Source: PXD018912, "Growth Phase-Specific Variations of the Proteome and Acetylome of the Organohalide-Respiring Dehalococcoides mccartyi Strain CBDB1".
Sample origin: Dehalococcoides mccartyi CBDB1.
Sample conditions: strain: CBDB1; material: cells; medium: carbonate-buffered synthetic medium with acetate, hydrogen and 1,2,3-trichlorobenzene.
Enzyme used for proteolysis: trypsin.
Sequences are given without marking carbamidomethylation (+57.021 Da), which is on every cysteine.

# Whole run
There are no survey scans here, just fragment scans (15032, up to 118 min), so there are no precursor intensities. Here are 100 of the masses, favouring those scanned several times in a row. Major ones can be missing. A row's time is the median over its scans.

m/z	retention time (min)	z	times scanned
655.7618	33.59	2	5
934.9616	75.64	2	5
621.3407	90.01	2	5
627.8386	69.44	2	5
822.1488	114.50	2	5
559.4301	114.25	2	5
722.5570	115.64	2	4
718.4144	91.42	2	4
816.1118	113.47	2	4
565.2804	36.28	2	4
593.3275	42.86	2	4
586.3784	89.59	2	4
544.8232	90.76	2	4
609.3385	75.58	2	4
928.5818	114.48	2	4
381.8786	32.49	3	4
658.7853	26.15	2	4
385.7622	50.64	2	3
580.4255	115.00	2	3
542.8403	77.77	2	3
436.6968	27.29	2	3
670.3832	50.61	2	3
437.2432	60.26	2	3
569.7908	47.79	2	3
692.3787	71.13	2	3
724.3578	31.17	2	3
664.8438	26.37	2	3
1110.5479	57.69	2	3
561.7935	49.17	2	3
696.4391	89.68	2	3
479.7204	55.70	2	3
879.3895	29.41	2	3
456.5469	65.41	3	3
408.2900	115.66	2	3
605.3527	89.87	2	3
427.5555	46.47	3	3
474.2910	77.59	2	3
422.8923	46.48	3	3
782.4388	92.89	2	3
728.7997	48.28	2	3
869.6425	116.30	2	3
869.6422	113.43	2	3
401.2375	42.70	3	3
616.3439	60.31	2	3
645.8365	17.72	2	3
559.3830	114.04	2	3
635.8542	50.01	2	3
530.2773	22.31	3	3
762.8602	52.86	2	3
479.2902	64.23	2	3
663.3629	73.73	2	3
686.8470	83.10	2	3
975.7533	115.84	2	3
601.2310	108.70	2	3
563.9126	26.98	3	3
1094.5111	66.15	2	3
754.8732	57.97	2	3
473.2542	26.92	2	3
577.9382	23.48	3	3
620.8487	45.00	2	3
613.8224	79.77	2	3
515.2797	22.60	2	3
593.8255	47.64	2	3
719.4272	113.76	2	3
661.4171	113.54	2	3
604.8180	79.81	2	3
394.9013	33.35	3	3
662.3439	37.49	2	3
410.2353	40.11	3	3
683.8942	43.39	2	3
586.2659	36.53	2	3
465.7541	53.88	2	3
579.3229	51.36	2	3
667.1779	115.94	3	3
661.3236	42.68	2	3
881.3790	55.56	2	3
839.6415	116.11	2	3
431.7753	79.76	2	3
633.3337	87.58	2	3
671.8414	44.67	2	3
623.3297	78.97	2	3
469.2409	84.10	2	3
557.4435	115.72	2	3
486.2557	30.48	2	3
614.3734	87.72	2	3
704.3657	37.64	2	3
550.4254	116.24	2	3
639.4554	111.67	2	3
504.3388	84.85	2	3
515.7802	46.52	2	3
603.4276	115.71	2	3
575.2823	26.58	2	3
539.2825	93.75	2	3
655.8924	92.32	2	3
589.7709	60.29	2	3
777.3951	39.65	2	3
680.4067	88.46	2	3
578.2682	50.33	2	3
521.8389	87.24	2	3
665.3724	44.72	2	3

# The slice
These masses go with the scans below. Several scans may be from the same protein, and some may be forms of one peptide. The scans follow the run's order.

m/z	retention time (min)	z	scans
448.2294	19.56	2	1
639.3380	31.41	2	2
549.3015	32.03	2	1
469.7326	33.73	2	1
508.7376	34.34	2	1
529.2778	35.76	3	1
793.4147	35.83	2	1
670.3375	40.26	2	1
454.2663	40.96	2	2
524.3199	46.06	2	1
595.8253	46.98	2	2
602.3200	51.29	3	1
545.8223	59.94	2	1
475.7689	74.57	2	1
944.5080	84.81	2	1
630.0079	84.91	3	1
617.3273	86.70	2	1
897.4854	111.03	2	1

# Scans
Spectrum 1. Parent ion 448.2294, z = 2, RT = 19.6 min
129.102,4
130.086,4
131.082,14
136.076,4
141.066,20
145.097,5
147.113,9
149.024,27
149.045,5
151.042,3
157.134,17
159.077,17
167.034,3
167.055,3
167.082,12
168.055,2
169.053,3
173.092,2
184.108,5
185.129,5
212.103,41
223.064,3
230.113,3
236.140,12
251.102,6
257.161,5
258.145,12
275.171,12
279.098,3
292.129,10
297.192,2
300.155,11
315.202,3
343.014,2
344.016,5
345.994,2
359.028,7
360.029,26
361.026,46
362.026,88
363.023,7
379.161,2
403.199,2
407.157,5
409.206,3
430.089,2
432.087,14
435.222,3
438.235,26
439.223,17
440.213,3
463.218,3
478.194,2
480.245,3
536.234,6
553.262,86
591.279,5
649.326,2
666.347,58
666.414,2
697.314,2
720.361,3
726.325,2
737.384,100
Proposed sequence: GTAIDYQK 99%
From: Uncharacterized protein (C1G87_0774, A0A142V9Q3)
Fragment matches: y6 = 737.384; y4 = 553.262; y5 = 666.347; b3-H2O = 212.103; y3 = 438.235; b2-H2O = 141.066; b2 = 159.077; precursor-H2O++ = 439.223; internal AI-CO = 157.134; a2 = 131.082; y2 = 275.171; y2-NH3 = 258.145; internal AID = 300.155; internal YQ = 292.129; y1 = 147.113; internal DY-CO = 251.102; y4-NH3 = 536.234; internal AI = 185.129; y2-H2O = 257.161; internal TA-CO = 145.097; internal DYQ = 407.157; imm(Y) = 136.076; y1-H2O = 129.102; y1-NH3 = 130.086; internal AIDY = 463.218; b5-H2O = 440.213; b3 = 230.113; y6-NH3 = 720.361; internal DY = 279.098; internal TA = 173.092; y5-NH3 = 649.326

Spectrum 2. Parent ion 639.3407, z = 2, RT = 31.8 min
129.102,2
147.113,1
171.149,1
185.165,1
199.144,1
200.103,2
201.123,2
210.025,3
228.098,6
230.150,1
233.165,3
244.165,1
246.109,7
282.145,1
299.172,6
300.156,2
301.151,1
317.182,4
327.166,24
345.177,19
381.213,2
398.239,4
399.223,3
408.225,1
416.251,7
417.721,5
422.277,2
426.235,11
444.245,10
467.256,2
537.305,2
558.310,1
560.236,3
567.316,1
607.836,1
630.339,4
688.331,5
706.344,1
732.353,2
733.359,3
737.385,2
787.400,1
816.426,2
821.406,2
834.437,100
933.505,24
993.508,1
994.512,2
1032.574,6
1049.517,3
Proposed sequence: SGTVVPAEDFKK 99%
From: Large ribosomal subunit protein uL1 (rplA, Q3ZXX8)
Fragment matches: y7 = 834.437; y8 = 933.505; b4-H2O = 327.166; b4 = 345.177; b5-H2O = 426.235; b5 = 444.245; a5 = 416.251; b3 = 246.109; b3-H2O = 228.098; y9 = 1032.574; internal PAEDFK = 688.331; y7++ = 417.721; precursor-H2O++ = 630.339; a4 = 317.182; internal PAEDF = 560.236; y1-H2O = 129.102; y8++ = 467.256; y6 = 737.385; y7-H2O = 816.426; y3 = 422.277; y4 = 537.305; internal TV = 201.123; internal VV-CO = 171.149; internal VV = 199.144; y10++ = 567.316; y10-H2O++ = 558.310; y1 = 147.113

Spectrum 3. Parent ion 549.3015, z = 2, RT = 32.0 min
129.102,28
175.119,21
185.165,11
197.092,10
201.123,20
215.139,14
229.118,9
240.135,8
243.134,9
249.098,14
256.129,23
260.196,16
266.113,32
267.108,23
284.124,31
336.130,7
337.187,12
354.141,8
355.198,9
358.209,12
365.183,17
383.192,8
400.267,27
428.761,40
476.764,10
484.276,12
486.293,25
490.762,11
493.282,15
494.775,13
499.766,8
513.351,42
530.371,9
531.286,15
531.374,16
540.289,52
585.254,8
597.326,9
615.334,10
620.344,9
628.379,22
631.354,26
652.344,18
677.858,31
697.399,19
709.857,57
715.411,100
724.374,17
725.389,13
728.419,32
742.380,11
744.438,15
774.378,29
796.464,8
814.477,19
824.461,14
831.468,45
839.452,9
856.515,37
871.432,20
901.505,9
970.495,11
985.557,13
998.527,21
Proposed sequence: no peptide assigned

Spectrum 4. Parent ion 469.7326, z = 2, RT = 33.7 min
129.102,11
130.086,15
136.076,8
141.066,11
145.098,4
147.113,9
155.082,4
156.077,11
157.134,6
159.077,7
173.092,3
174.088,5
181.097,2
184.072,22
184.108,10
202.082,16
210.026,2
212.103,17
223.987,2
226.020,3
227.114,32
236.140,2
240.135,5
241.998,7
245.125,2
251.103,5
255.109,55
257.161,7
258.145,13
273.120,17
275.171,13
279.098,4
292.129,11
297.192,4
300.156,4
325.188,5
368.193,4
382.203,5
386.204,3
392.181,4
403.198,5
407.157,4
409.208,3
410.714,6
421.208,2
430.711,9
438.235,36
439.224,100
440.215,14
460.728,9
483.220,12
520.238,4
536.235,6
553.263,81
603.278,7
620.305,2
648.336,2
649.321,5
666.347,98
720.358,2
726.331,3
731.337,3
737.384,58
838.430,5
Against scan 1, this peptide measures about 43.01 Da heavier. Recurring here: scan 1's y1, y2, y3, y4, y5 and y6. Shifted by that mass: that scan's b2 to 202.082, b3 to 273.120.
Proposed sequence: (carb)-GTAIDYQK 85%
From: Uncharacterized protein (C1G87_0774, A0A142V9Q3)
Fragment matches: y5 = 666.347; y4 = 553.263; y6 = 737.384; b3-H2O = 255.109; y3 = 438.235; b2-H2O = 184.072; b3 = 273.120; b2 = 202.082; y1-NH3 = 130.086; y2-NH3 = 258.145; y2 = 275.171; b5-H2O = 483.220; y1-H2O = 129.102; internal YQ = 292.129; y1 = 147.113; precursor-H2O++ = 460.728; imm(Y) = 136.076; y2-H2O = 257.161; y4-NH3 = 536.235; y7-H2O++ = 410.714; internal DY-CO = 251.103; a2 = 174.088; y5-NH3 = 649.321; y7 = 838.430; b4-H2O = 368.193; internal IDY = 392.181; internal TA-H2O = 155.082; internal AID = 300.156; internal DY = 279.098; internal DYQ = 407.157; internal TA-CO = 145.098; internal IDYQ = 520.238; internal TA = 173.092; b4 = 386.204; a3 = 245.125; y3-NH3 = 421.208; y6-NH3 = 720.358; y5-H2O = 648.336

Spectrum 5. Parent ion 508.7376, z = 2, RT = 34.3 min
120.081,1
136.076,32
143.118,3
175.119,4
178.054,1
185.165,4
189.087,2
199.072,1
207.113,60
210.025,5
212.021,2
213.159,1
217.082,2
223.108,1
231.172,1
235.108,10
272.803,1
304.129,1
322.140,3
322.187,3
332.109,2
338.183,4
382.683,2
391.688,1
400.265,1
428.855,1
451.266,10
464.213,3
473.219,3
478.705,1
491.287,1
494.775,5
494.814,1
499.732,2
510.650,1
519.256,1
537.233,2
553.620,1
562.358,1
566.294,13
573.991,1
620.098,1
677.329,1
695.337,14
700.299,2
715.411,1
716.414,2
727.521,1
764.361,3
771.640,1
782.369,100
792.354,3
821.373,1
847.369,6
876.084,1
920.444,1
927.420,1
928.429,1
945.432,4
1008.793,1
Proposed sequence: AYSEDIYR 99%
From: Radical SAM domain-containing protein (CVH13_00634, A0A142V9D2)
Fragment matches: y6 = 782.369; a2 = 207.113; imm(Y) = 136.076; y5 = 695.337; y4 = 566.294; y3 = 451.266; b2 = 235.108; y7 = 945.432; y1 = 175.119; y2 = 338.183; b3 = 322.140; y6-H2O = 764.361; y7++ = 473.219; y7-H2O++ = 464.213; y6-H2O++ = 382.683; internal SE = 217.082; internal SED = 332.109; precursor-H2O++ = 499.732; internal SE-CO = 189.087; y6++ = 391.688; internal SE-H2O = 199.072; b3-H2O = 304.129; y7-H2O = 927.420; y5-H2O = 677.329

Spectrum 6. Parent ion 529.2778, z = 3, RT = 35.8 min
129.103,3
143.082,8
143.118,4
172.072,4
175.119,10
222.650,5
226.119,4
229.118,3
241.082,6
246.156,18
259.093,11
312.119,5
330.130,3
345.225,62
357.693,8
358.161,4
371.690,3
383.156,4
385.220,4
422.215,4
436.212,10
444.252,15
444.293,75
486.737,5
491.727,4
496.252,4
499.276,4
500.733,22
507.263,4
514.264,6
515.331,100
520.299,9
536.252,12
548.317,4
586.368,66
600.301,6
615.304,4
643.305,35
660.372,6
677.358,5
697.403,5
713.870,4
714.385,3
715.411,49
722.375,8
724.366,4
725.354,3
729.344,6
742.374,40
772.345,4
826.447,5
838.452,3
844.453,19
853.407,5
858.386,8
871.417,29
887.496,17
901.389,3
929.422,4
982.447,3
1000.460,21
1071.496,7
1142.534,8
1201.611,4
Proposed sequence: AANKEEVEEAAVVAR 99%
From: Radical SAM domain-containing protein (CVH13_00634, A0A142V9D2)
Fragment matches: y5 = 515.331; y4 = 444.293; y6 = 586.368; y3 = 345.225; y7 = 715.411; b7 = 742.374; b6 = 643.305; b8 = 871.417; b9++ = 500.733; b9 = 1000.460; y8 = 844.453; y2 = 246.156; b10++ = 536.252; internal EE = 259.093; b8++ = 436.212; y1 = 175.119; y13++ = 722.375; b11 = 1142.534; b2 = 143.082; b10 = 1071.496; internal EE-H2O = 241.082; b5 = 514.264; b8-H2O = 853.407; y7-H2O = 697.403; y4++ = 222.650; internal EEA-H2O = 312.119; y8-H2O = 826.447; b4 = 385.220; b5-H2O = 496.252; y13-NH3++ = 713.870; y11 = 1201.611; internal EEV = 358.161; b9-H2O++ = 491.727; b7-H2O = 724.366; b9-H2O = 982.447; internal EV = 229.118; b7++ = 371.690; internal EEA = 330.130; b7-NH3 = 725.354

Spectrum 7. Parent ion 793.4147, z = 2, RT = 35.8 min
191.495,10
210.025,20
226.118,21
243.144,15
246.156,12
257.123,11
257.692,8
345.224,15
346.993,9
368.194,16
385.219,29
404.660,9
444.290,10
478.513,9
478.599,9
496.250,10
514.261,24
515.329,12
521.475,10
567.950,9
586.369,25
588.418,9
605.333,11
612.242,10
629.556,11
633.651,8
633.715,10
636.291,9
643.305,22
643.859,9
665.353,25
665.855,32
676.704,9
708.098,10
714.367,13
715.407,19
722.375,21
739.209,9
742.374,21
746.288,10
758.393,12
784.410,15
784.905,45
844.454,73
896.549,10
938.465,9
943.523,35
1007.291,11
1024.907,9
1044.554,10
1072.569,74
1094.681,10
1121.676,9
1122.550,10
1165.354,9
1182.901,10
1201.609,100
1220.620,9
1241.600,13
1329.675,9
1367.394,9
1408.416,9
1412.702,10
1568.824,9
The same neutral mass as scan 6, in a different charge state and at about the same time. The peaks in common include scan 6's y3, y4, y5, y6, y7, y8, y11 and y13++.
Proposed sequence: AANKEEVEEAAVVAR 99%
From: Radical SAM domain-containing protein (CVH13_00634, A0A142V9D2)
Fragment matches: y11 = 1201.609; y10 = 1072.569; y8 = 844.454; precursor-NH3++ = 784.905; y9 = 943.523; y12++ 13C = 665.855; b4 = 385.219; y6 = 586.369; y12++ = 665.353; b5 = 514.261; b6 = 643.305; b7 = 742.374; y13++ = 722.375; y7 = 715.407; b4-NH3 = 368.194; y3 = 345.224; precursor-H2O++ = 784.410; internal NK = 243.144; b12 = 1241.600; y5 = 515.329; y2 = 246.156; b3 = 257.123; y4 = 444.290; b5-H2O = 496.250

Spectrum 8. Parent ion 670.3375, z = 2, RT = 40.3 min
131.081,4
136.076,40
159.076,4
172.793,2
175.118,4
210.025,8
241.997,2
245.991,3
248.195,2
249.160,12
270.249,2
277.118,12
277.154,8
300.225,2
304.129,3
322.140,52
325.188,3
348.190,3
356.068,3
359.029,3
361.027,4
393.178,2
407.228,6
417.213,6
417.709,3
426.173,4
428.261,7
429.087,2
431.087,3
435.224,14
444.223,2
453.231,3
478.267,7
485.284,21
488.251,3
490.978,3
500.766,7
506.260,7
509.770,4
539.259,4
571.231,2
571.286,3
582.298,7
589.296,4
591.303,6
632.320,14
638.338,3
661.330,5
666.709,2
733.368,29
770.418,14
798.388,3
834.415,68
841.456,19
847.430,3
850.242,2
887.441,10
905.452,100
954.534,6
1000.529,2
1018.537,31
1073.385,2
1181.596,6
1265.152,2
Proposed sequence: SAYLATTM(ox)GPGVR 99%
From: Large ribosomal subunit protein uL1 (rplA, Q3ZXX8)
Fragment matches: y9 = 905.452; y8 = 834.415; b3 = 322.140; imm(Y) = 136.076; y10 = 1018.537; y7 = 733.368; y5 = 485.284; y9-CH4SO = 841.456; b4 = 435.224; y6 = 632.320; y8-CH4SO = 770.418; internal YL-CO = 249.160; y9-H2O = 887.441; internal YL = 277.154; b5 = 506.260; y10-H2O++ = 500.766; y4 = 428.261; y11-H2O++ = 582.298; a5 = 478.267; a4 = 407.228; b4-H2O = 417.213; y10-CH4SO = 954.534; y11++ = 591.303; y11 = 1181.596; precursor-H2O++ = 661.330; y1 = 175.118; y10++ = 509.770; b6-H2O = 589.296; a2 = 131.081; b2 = 159.076; precursor-CH4SO++ = 638.338; internal AYL = 348.190; b5-H2O = 488.251; b3-H2O = 304.129; y9++ = 453.231; y8++ = 417.709; y10-H2O = 1000.529; y9-H2O++ = 444.223

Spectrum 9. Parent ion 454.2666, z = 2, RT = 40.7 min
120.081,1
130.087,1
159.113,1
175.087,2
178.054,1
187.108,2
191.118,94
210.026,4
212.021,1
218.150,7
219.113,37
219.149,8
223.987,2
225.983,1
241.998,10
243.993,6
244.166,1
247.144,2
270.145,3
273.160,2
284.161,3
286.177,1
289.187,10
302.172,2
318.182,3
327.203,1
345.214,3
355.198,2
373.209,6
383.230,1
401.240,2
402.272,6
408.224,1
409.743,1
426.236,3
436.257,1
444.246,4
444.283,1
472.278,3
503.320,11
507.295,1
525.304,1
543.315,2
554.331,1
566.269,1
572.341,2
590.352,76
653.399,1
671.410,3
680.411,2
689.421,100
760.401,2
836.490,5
Proposed sequence: AFVSTLAAK 99%
From: Uncharacterized protein (C1G87_0774, A0A142V9Q3)
Fragment matches: y7 = 689.421; a2 = 191.118; y6 = 590.352; b2 = 219.113; y5 = 503.320; y3 = 289.187; internal FV-CO = 219.149; y2 = 218.150; internal STLA = 373.209; y4 = 402.272; y8 = 836.490; internal STL-H2O = 284.161; y7-H2O = 671.410; b3 = 318.182; y7++ = 345.214; internal FV = 247.144; y6-H2O = 572.341; internal VS = 187.108; internal STL = 302.172; internal VSTL = 401.240; internal VS-CO = 159.113; y1-NH3 = 130.087; y8-H2O++ = 409.743; internal TLA = 286.177; imm(F) = 120.081

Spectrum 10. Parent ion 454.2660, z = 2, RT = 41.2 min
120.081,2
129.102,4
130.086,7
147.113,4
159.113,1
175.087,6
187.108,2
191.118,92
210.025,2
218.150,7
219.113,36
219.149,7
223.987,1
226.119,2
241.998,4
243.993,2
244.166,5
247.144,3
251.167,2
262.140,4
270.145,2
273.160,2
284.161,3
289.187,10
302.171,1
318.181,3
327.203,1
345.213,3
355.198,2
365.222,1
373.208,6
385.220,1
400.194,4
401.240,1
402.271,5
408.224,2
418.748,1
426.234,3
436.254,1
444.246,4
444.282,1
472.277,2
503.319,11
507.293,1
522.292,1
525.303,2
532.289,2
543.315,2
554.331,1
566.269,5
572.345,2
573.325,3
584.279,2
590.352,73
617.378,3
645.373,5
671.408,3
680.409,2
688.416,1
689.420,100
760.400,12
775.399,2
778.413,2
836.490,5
The same precursor as scan 9. Recurring here: scan 9's y2, y3, y4, y5, y6, y7, y7++ and y8.
Proposed sequence: AFVSTLAAK 99%
From: Uncharacterized protein (C1G87_0774, A0A142V9Q3)
Fragment matches: y7 = 689.420; a2 = 191.118; y6 = 590.352; b2 = 219.113; y5 = 503.319; y3 = 289.187; internal FV-CO = 219.149; y1-NH3 = 130.086; y2 = 218.150; internal STLA = 373.208; y8 = 836.490; y4 = 402.271; y1-H2O = 129.102; y1 = 147.113; y7++ = 345.213; internal STL-H2O = 284.161; y6-NH3 = 573.325; y7-H2O = 671.408; b3 = 318.181; internal FV = 247.144; imm(F) = 120.081; y6-H2O = 572.345; internal VS = 187.108; internal STL = 302.171; y8++ = 418.748; internal VS-CO = 159.113; internal VSTL = 401.240

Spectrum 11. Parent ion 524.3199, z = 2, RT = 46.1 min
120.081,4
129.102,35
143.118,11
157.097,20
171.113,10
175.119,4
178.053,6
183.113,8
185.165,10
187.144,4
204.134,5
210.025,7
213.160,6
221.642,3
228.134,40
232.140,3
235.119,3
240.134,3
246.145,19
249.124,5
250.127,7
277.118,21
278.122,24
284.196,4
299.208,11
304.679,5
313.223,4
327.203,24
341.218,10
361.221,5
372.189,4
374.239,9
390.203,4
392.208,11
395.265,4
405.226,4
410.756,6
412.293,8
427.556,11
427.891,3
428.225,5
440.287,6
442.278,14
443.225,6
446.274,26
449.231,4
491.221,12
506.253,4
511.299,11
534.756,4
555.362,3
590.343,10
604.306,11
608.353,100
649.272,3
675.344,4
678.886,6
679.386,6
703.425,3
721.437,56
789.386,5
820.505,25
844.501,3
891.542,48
Proposed sequence: GVAVLPHGLGK 99%
From: Large ribosomal subunit protein uL1 (rplA, Q3ZXX8)
Fragment matches: y6 = 608.353; y7 = 721.437; y9 = 891.542; b3 = 228.134; a2 = 129.102; y9++ = 446.274; y8 = 820.505; b4 = 327.203; b2 = 157.097; y3-H2O = 299.208; internal VA-CO = 143.118; y5 = 511.299; internal VL-CO = 185.165; internal VA = 171.113; y4 = 374.239; a5 = 412.293; internal VL = 213.160; b5 = 440.287; y8++ = 410.756; y7++ = 361.221; y6++ = 304.679; y2 = 204.134; internal AVL = 284.196; internal LPHG = 405.226; internal PH = 235.119; b9 = 844.501

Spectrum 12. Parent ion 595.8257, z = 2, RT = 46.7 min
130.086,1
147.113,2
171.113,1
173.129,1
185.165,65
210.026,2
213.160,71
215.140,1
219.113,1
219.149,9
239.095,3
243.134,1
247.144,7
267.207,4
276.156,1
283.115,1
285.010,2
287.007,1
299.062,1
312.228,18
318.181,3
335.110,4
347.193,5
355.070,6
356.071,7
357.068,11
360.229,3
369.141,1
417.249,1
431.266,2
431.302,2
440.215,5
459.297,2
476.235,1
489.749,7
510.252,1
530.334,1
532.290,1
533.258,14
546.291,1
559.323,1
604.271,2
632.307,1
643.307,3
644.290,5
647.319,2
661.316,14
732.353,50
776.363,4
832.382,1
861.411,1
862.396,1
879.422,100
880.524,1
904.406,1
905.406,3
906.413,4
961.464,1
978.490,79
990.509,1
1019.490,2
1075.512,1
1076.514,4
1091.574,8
Proposed sequence: VLVFAQGEAEK 99%
From: Large ribosomal subunit protein uL1 (rplA, Q3ZXX8)
Fragment matches: y8 = 879.422; y9 = 978.490; b2 = 213.160; a2 = 185.165; y7 = 732.353; b3 = 312.228; y5 = 533.258; y6 = 661.316; internal VF-CO = 219.149; y10 = 1091.574; y9++ = 489.749; internal VF = 247.144; y6-NH3 = 644.290; y3 = 347.193; y8++ = 440.215; y6-H2O = 643.307; internal VFA = 318.181; internal LVF = 360.229; internal LVFA = 431.266; y1 = 147.113; b4 = 459.297; a4 = 431.302; y8-NH3 = 862.396; y10++ = 546.291; y4 = 476.235; y1-NH3 = 130.086; y9-NH3 = 961.464; y2 = 276.156; b5 = 530.334; y8-H2O = 861.411; internal FA = 219.113

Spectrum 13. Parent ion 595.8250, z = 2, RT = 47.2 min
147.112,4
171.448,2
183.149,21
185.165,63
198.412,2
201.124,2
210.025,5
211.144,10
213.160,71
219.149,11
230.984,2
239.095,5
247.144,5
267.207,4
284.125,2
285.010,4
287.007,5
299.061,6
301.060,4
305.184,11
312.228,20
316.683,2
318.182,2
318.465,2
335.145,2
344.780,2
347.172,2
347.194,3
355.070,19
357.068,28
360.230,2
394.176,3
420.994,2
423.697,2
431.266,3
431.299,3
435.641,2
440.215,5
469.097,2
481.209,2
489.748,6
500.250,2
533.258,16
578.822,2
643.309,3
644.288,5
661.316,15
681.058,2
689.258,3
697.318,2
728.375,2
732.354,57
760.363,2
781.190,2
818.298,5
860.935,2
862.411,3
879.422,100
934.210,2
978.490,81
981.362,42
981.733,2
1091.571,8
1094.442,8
The same precursor as scan 12. Shared peaks include that scan's y5, y6, y7, y8, y8++, y9, y9++ and y10.
Proposed sequence: VLVFAQGEAEK 99%
From: Large ribosomal subunit protein uL1 (rplA, Q3ZXX8)
Fragment matches: y8 = 879.422; y9 = 978.490; b2 = 213.160; a2 = 185.165; y7 = 732.354; b3 = 312.228; y5 = 533.258; y6 = 661.316; internal VF-CO = 219.149; y10 = 1091.571; y9++ = 489.748; y8++ = 440.215; internal VF = 247.144; y6-NH3 = 644.288; y1 = 147.112; internal LVFA = 431.266; y3 = 347.194; y6-H2O = 643.309; internal VFA = 318.182; internal FAQ = 347.172; internal LVF = 360.230

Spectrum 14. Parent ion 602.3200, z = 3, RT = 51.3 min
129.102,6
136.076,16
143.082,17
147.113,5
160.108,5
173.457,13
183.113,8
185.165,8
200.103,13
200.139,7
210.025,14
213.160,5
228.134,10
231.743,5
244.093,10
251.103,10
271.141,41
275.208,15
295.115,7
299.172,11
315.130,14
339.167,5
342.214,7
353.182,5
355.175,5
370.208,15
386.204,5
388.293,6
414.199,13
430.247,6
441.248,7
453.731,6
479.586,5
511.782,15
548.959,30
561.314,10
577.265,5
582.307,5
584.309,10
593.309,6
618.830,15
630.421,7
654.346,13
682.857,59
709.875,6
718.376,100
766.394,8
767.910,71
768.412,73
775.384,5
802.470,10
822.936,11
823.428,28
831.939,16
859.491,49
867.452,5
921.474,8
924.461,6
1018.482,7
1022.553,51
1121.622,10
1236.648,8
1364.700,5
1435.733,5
Proposed sequence: AAQVAGADVYGGDELIKK 99%
From: Large ribosomal subunit protein uL1 (rplA, Q3ZXX8)
Fragment matches: y14++ = 718.376; y15++ 13C = 768.412; y15++ = 767.910; y13++ = 682.857; y9 = 1022.553; y8 = 859.491; b3 = 271.141; y16-NH3++ = 823.428; b2 = 143.082; y16++ = 831.939; imm(Y) = 136.076; b4 = 370.208; y11++ = 618.830; y9++ = 511.782; y2 = 275.208; internal AGAD = 315.130; y12++ = 654.346; internal AQ = 200.103; y16-H2O++ = 822.936; internal AQV = 299.172; y10 = 1121.622; internal QV = 228.134; y7 = 802.470; y10++ = 561.314; internal GAD = 244.093; y11 = 1236.648; internal QV-CO = 200.139; a4 = 342.214; y5 = 630.421; b5 = 441.248; y8++ = 430.247; y3 = 388.293; y1-H2O = 129.102; y1 = 147.113; b4-NH3 = 353.182; y13 = 1364.700; y14 = 1435.733; y17++ = 867.452

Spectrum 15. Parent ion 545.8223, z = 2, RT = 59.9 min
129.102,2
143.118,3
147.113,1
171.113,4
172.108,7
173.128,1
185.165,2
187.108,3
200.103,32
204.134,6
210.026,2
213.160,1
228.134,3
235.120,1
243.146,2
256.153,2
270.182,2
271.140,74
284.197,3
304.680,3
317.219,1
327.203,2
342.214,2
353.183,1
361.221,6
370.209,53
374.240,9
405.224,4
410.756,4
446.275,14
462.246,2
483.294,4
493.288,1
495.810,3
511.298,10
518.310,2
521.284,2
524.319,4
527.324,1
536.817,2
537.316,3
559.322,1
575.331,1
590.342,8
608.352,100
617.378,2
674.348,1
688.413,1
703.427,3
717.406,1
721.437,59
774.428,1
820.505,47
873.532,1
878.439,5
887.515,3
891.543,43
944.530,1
Relative to scan 11, the neutral mass is about 43.00 Da heavier. Shared peaks include that scan's y6, y6++, y7, y7++, y8, y8++, y9 and y9++. Moved by the same mass: that scan's b2 to 200.103, b3 to 271.140, b4 to 370.209, b5 to 483.294, b9 to 887.515.
Proposed sequence: (carb)-GVAVLPHGLGK 85%
From: Large ribosomal subunit protein uL1 (rplA, Q3ZXX8)
Fragment matches: y6 = 608.352; b3 = 271.140; y7 = 721.437; b4 = 370.209; y8 = 820.505; y9 = 891.543; b2 = 200.103; y9++ = 446.275; y5 = 511.298; y4 = 374.240; a2 = 172.108; y7++ = 361.221; y2 = 204.134; internal LPHG = 405.224; y8++ = 410.756; internal VA = 171.113; b5 = 483.294; y2-NH3 = 187.108; b9 = 887.515; y6++ = 304.680; internal GLG = 228.134; internal VA-CO = 143.118; y10++ = 495.810; internal AVL = 284.197; precursor-H2O++ = 536.817; a3 = 243.146; a4 = 342.214; internal PHGLG = 462.246; y1-H2O = 129.102; internal VL-CO = 185.165; internal VAV = 270.182; y5++ = 256.153; y3 = 317.219; b8 = 774.428; y1 = 147.113; b7 = 717.406; internal VL = 213.160; internal PH = 235.120; b10 = 944.530

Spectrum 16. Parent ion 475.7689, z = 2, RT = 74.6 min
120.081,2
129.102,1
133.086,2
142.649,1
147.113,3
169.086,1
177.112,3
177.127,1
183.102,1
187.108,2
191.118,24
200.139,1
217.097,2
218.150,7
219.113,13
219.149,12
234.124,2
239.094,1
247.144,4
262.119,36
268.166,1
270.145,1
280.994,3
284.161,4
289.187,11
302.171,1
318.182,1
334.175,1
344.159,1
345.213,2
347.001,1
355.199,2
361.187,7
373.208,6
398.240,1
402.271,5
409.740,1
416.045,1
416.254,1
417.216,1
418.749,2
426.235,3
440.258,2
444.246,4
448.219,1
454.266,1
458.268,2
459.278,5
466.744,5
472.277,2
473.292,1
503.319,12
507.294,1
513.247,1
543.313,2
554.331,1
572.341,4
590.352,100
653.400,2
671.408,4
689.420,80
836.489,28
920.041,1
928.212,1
Relative to scan 9, this peptide measures about 43.00 Da heavier. Shared peaks include that scan's y2, y3, y4, y5, y6, y7, y7++ and y8. Shifted by that mass: scan 9's b2 to 262.119, b3 to 361.187.
Proposed sequence: (carb)-AFVSTLAAK 75%
From: Uncharacterized protein (C1G87_0774, A0A142V9Q3), if the peptide is right
Fragment matches: y6 = 590.352; y7 = 689.420; b2 = 262.119; y8 = 836.489; y5 = 503.319; internal FV-CO = 219.149; y3 = 289.187; y2 = 218.150; b3 = 361.187; internal STLA = 373.208; y4 = 402.271; internal FV = 247.144; internal STL-H2O = 284.161; y6-H2O = 572.341; y7-H2O = 671.408; y1 = 147.113; imm(F) = 120.081; y7++ = 345.213; a2 = 234.124; internal VS = 187.108; y8++ = 418.749; internal STL = 302.171; y1-H2O = 129.102; y2-H2O = 200.139; b4 = 448.219; internal FVS = 334.175; y8-H2O++ = 409.740

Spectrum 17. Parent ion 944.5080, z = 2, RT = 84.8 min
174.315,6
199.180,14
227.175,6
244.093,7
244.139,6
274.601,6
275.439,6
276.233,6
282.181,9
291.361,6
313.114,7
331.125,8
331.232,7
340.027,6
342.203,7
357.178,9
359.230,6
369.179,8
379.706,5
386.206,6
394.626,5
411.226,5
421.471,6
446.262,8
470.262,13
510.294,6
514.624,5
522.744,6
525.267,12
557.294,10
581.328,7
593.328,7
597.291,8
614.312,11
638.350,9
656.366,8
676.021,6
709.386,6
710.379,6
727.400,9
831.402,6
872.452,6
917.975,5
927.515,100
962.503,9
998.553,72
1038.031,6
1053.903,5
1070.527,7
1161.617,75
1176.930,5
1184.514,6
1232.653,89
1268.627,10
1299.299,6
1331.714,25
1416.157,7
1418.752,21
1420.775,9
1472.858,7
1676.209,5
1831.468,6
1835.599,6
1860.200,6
Proposed sequence: LLDQSVAYAPAEAIDLAK 99%
From: Large ribosomal subunit protein uL1 (rplA, Q3ZXX8)
Fragment matches: y9 = 927.515; y12 = 1232.653; y11 = 1161.617; y10 = 998.553; y13 = 1331.714; y14 = 1418.752; a2 = 199.180; b4 = 470.262; b5 = 557.294; b6-H2O = 638.350; internal LDQ = 357.178; b7 = 727.400; internal PAEAID = 597.291; y4 = 446.262; internal DQS = 331.125; b6 = 656.366; internal APAE = 369.179; y3 = 331.232; b3 = 342.203; internal DQS-H2O = 313.114; internal DQ = 244.093; b7-H2O = 709.386; b7-NH3 = 710.379; internal QSVA = 386.206; b2 = 227.175; b8-H2O = 872.452

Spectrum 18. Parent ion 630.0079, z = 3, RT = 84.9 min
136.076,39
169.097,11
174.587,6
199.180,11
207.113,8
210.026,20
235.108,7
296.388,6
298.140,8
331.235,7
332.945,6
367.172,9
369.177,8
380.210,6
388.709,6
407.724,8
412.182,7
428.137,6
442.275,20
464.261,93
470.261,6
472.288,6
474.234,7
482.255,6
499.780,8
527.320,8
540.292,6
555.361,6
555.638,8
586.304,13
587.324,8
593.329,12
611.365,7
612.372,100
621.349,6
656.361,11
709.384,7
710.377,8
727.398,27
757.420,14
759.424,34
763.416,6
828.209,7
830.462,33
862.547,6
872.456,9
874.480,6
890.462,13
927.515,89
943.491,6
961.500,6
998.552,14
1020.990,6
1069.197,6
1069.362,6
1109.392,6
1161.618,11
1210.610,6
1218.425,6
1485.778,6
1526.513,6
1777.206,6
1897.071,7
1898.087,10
Same neutral mass as scan 17, in a different charge state and at about the same time. Recurring here: scan 17's b4, b6, b7, y3, y9, y10 and y11.
Proposed sequence: LLDQSVAYAPAEAIDLAK 90%
From: Large ribosomal subunit protein uL1 (rplA, Q3ZXX8)
Fragment matches: y6-H2O = 612.372; y9++ = 464.261; y9 = 927.515; imm(Y) = 136.076; y7 = 759.424; y8 = 830.462; b7 = 727.398; y10 = 998.552; b8 = 890.462; a2 = 199.180; internal AP = 169.097; b6 = 656.361; y11 = 1161.618; b8-H2O = 872.456; y10++ = 499.780; internal AY-CO = 207.113; b7-NH3 = 710.377; internal APAE = 369.177; internal PAE = 298.140; b7-H2O = 709.384; internal AY = 235.108; y3 = 331.235; b9-H2O = 943.491; b4 = 470.261; b9 = 961.500

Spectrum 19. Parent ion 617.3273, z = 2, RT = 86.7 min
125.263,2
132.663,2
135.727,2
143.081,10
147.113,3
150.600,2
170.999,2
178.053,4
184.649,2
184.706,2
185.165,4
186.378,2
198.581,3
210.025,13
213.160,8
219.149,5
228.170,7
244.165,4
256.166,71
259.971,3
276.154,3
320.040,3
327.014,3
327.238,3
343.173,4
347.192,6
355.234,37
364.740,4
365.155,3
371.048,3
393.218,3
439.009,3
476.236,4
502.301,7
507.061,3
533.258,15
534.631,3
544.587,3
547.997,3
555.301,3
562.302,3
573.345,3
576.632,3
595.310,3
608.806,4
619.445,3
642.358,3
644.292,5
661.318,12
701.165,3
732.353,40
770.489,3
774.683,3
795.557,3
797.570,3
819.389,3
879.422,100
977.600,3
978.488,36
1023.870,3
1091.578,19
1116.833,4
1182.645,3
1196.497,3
Against scan 12, this peptide measures about 43.00 Da heavier. Shared peaks include that scan's y3, y4, y5, y6, y7, y8, y9 and y10. Moved by the same mass: scan 12's b2 to 256.166, b3 to 355.234, b4 to 502.301, b5 to 573.345.
Proposed sequence: (carb)-VLVFAQGEAEK 90%
From: Large ribosomal subunit protein uL1 (rplA, Q3ZXX8)
Fragment matches: y8 = 879.422; b2 = 256.166; y7 = 732.353; b3 = 355.234; y9 = 978.488; y10 = 1091.578; y5 = 533.258; y6 = 661.318; b1 = 143.081; internal LV = 213.160; a2 = 228.170; b4 = 502.301; y3 = 347.192; y6-NH3 = 644.292; internal LV-CO = 185.165; y4 = 476.236; b5 = 573.345; y1 = 147.113; a3 = 327.238; y2 = 276.154

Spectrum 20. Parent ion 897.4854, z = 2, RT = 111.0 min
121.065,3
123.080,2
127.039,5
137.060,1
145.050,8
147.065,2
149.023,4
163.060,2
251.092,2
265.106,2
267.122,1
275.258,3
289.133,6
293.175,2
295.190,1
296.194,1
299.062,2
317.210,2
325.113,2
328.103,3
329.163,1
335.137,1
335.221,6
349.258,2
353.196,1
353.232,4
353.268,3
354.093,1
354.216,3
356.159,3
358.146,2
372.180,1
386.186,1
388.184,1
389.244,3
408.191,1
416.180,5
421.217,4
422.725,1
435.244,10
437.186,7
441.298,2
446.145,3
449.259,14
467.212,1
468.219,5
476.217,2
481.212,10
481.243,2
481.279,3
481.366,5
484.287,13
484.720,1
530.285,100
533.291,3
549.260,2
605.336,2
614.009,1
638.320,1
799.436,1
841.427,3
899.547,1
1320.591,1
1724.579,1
Proposed sequence: no confident match

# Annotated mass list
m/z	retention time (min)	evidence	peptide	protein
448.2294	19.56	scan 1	GTAIDYQK	Uncharacterized protein (A0A142V9Q3)
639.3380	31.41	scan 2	SGTVVPAEDFKK	rplA
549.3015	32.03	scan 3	unknown	-
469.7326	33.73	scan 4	(carb)-GTAIDYQK	Uncharacterized protein (A0A142V9Q3)
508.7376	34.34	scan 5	AYSEDIYR	Radical SAM domain-containing protein (A0A142V9D2)
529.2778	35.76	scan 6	AANKEEVEEAAVVAR	Radical SAM domain-containing protein (A0A142V9D2)
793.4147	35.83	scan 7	AANKEEVEEAAVVAR	Radical SAM domain-containing protein (A0A142V9D2)
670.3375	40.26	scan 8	SAYLATTM(ox)GPGVR	rplA
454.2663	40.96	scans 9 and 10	AFVSTLAAK	Uncharacterized protein (A0A142V9Q3)
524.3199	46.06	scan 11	GVAVLPHGLGK	rplA
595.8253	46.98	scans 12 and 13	VLVFAQGEAEK	rplA
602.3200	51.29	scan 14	AAQVAGADVYGGDELIKK	rplA
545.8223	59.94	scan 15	(carb)-GVAVLPHGLGK	rplA
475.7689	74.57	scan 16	(carb)-AFVSTLAAK (uncertain)	Uncharacterized protein (A0A142V9Q3), if the peptide is right
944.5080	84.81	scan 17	LLDQSVAYAPAEAIDLAK	rplA
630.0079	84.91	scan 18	LLDQSVAYAPAEAIDLAK	rplA
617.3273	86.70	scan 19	(carb)-VLVFAQGEAEK	rplA
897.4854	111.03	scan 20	unknown	-

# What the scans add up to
- Scans 1, 4, 9 and 10: 2 peptides of Uncharacterized protein (C1G87_0774, A0A142V9Q3). These scans cover residues 2-9 and 52-60 of its 71 residues. Scan 16 may belong here too.
- Scans 2, 8, 11, 12, 13, 14, 15, 17, 18 and 19: 6 peptides of Large ribosomal subunit protein uL1 (rplA, Q3ZXX8). These scans cover residues 14-31, 61-71, 75-103, 142-153 and 213-225 of its 237 residues.
- Scans 5, 6 and 7: 2 peptides of Radical SAM domain-containing protein (CVH13_00634, A0A142V9D2). These scans cover residues 131-138 and 211-225 of its 249 residues.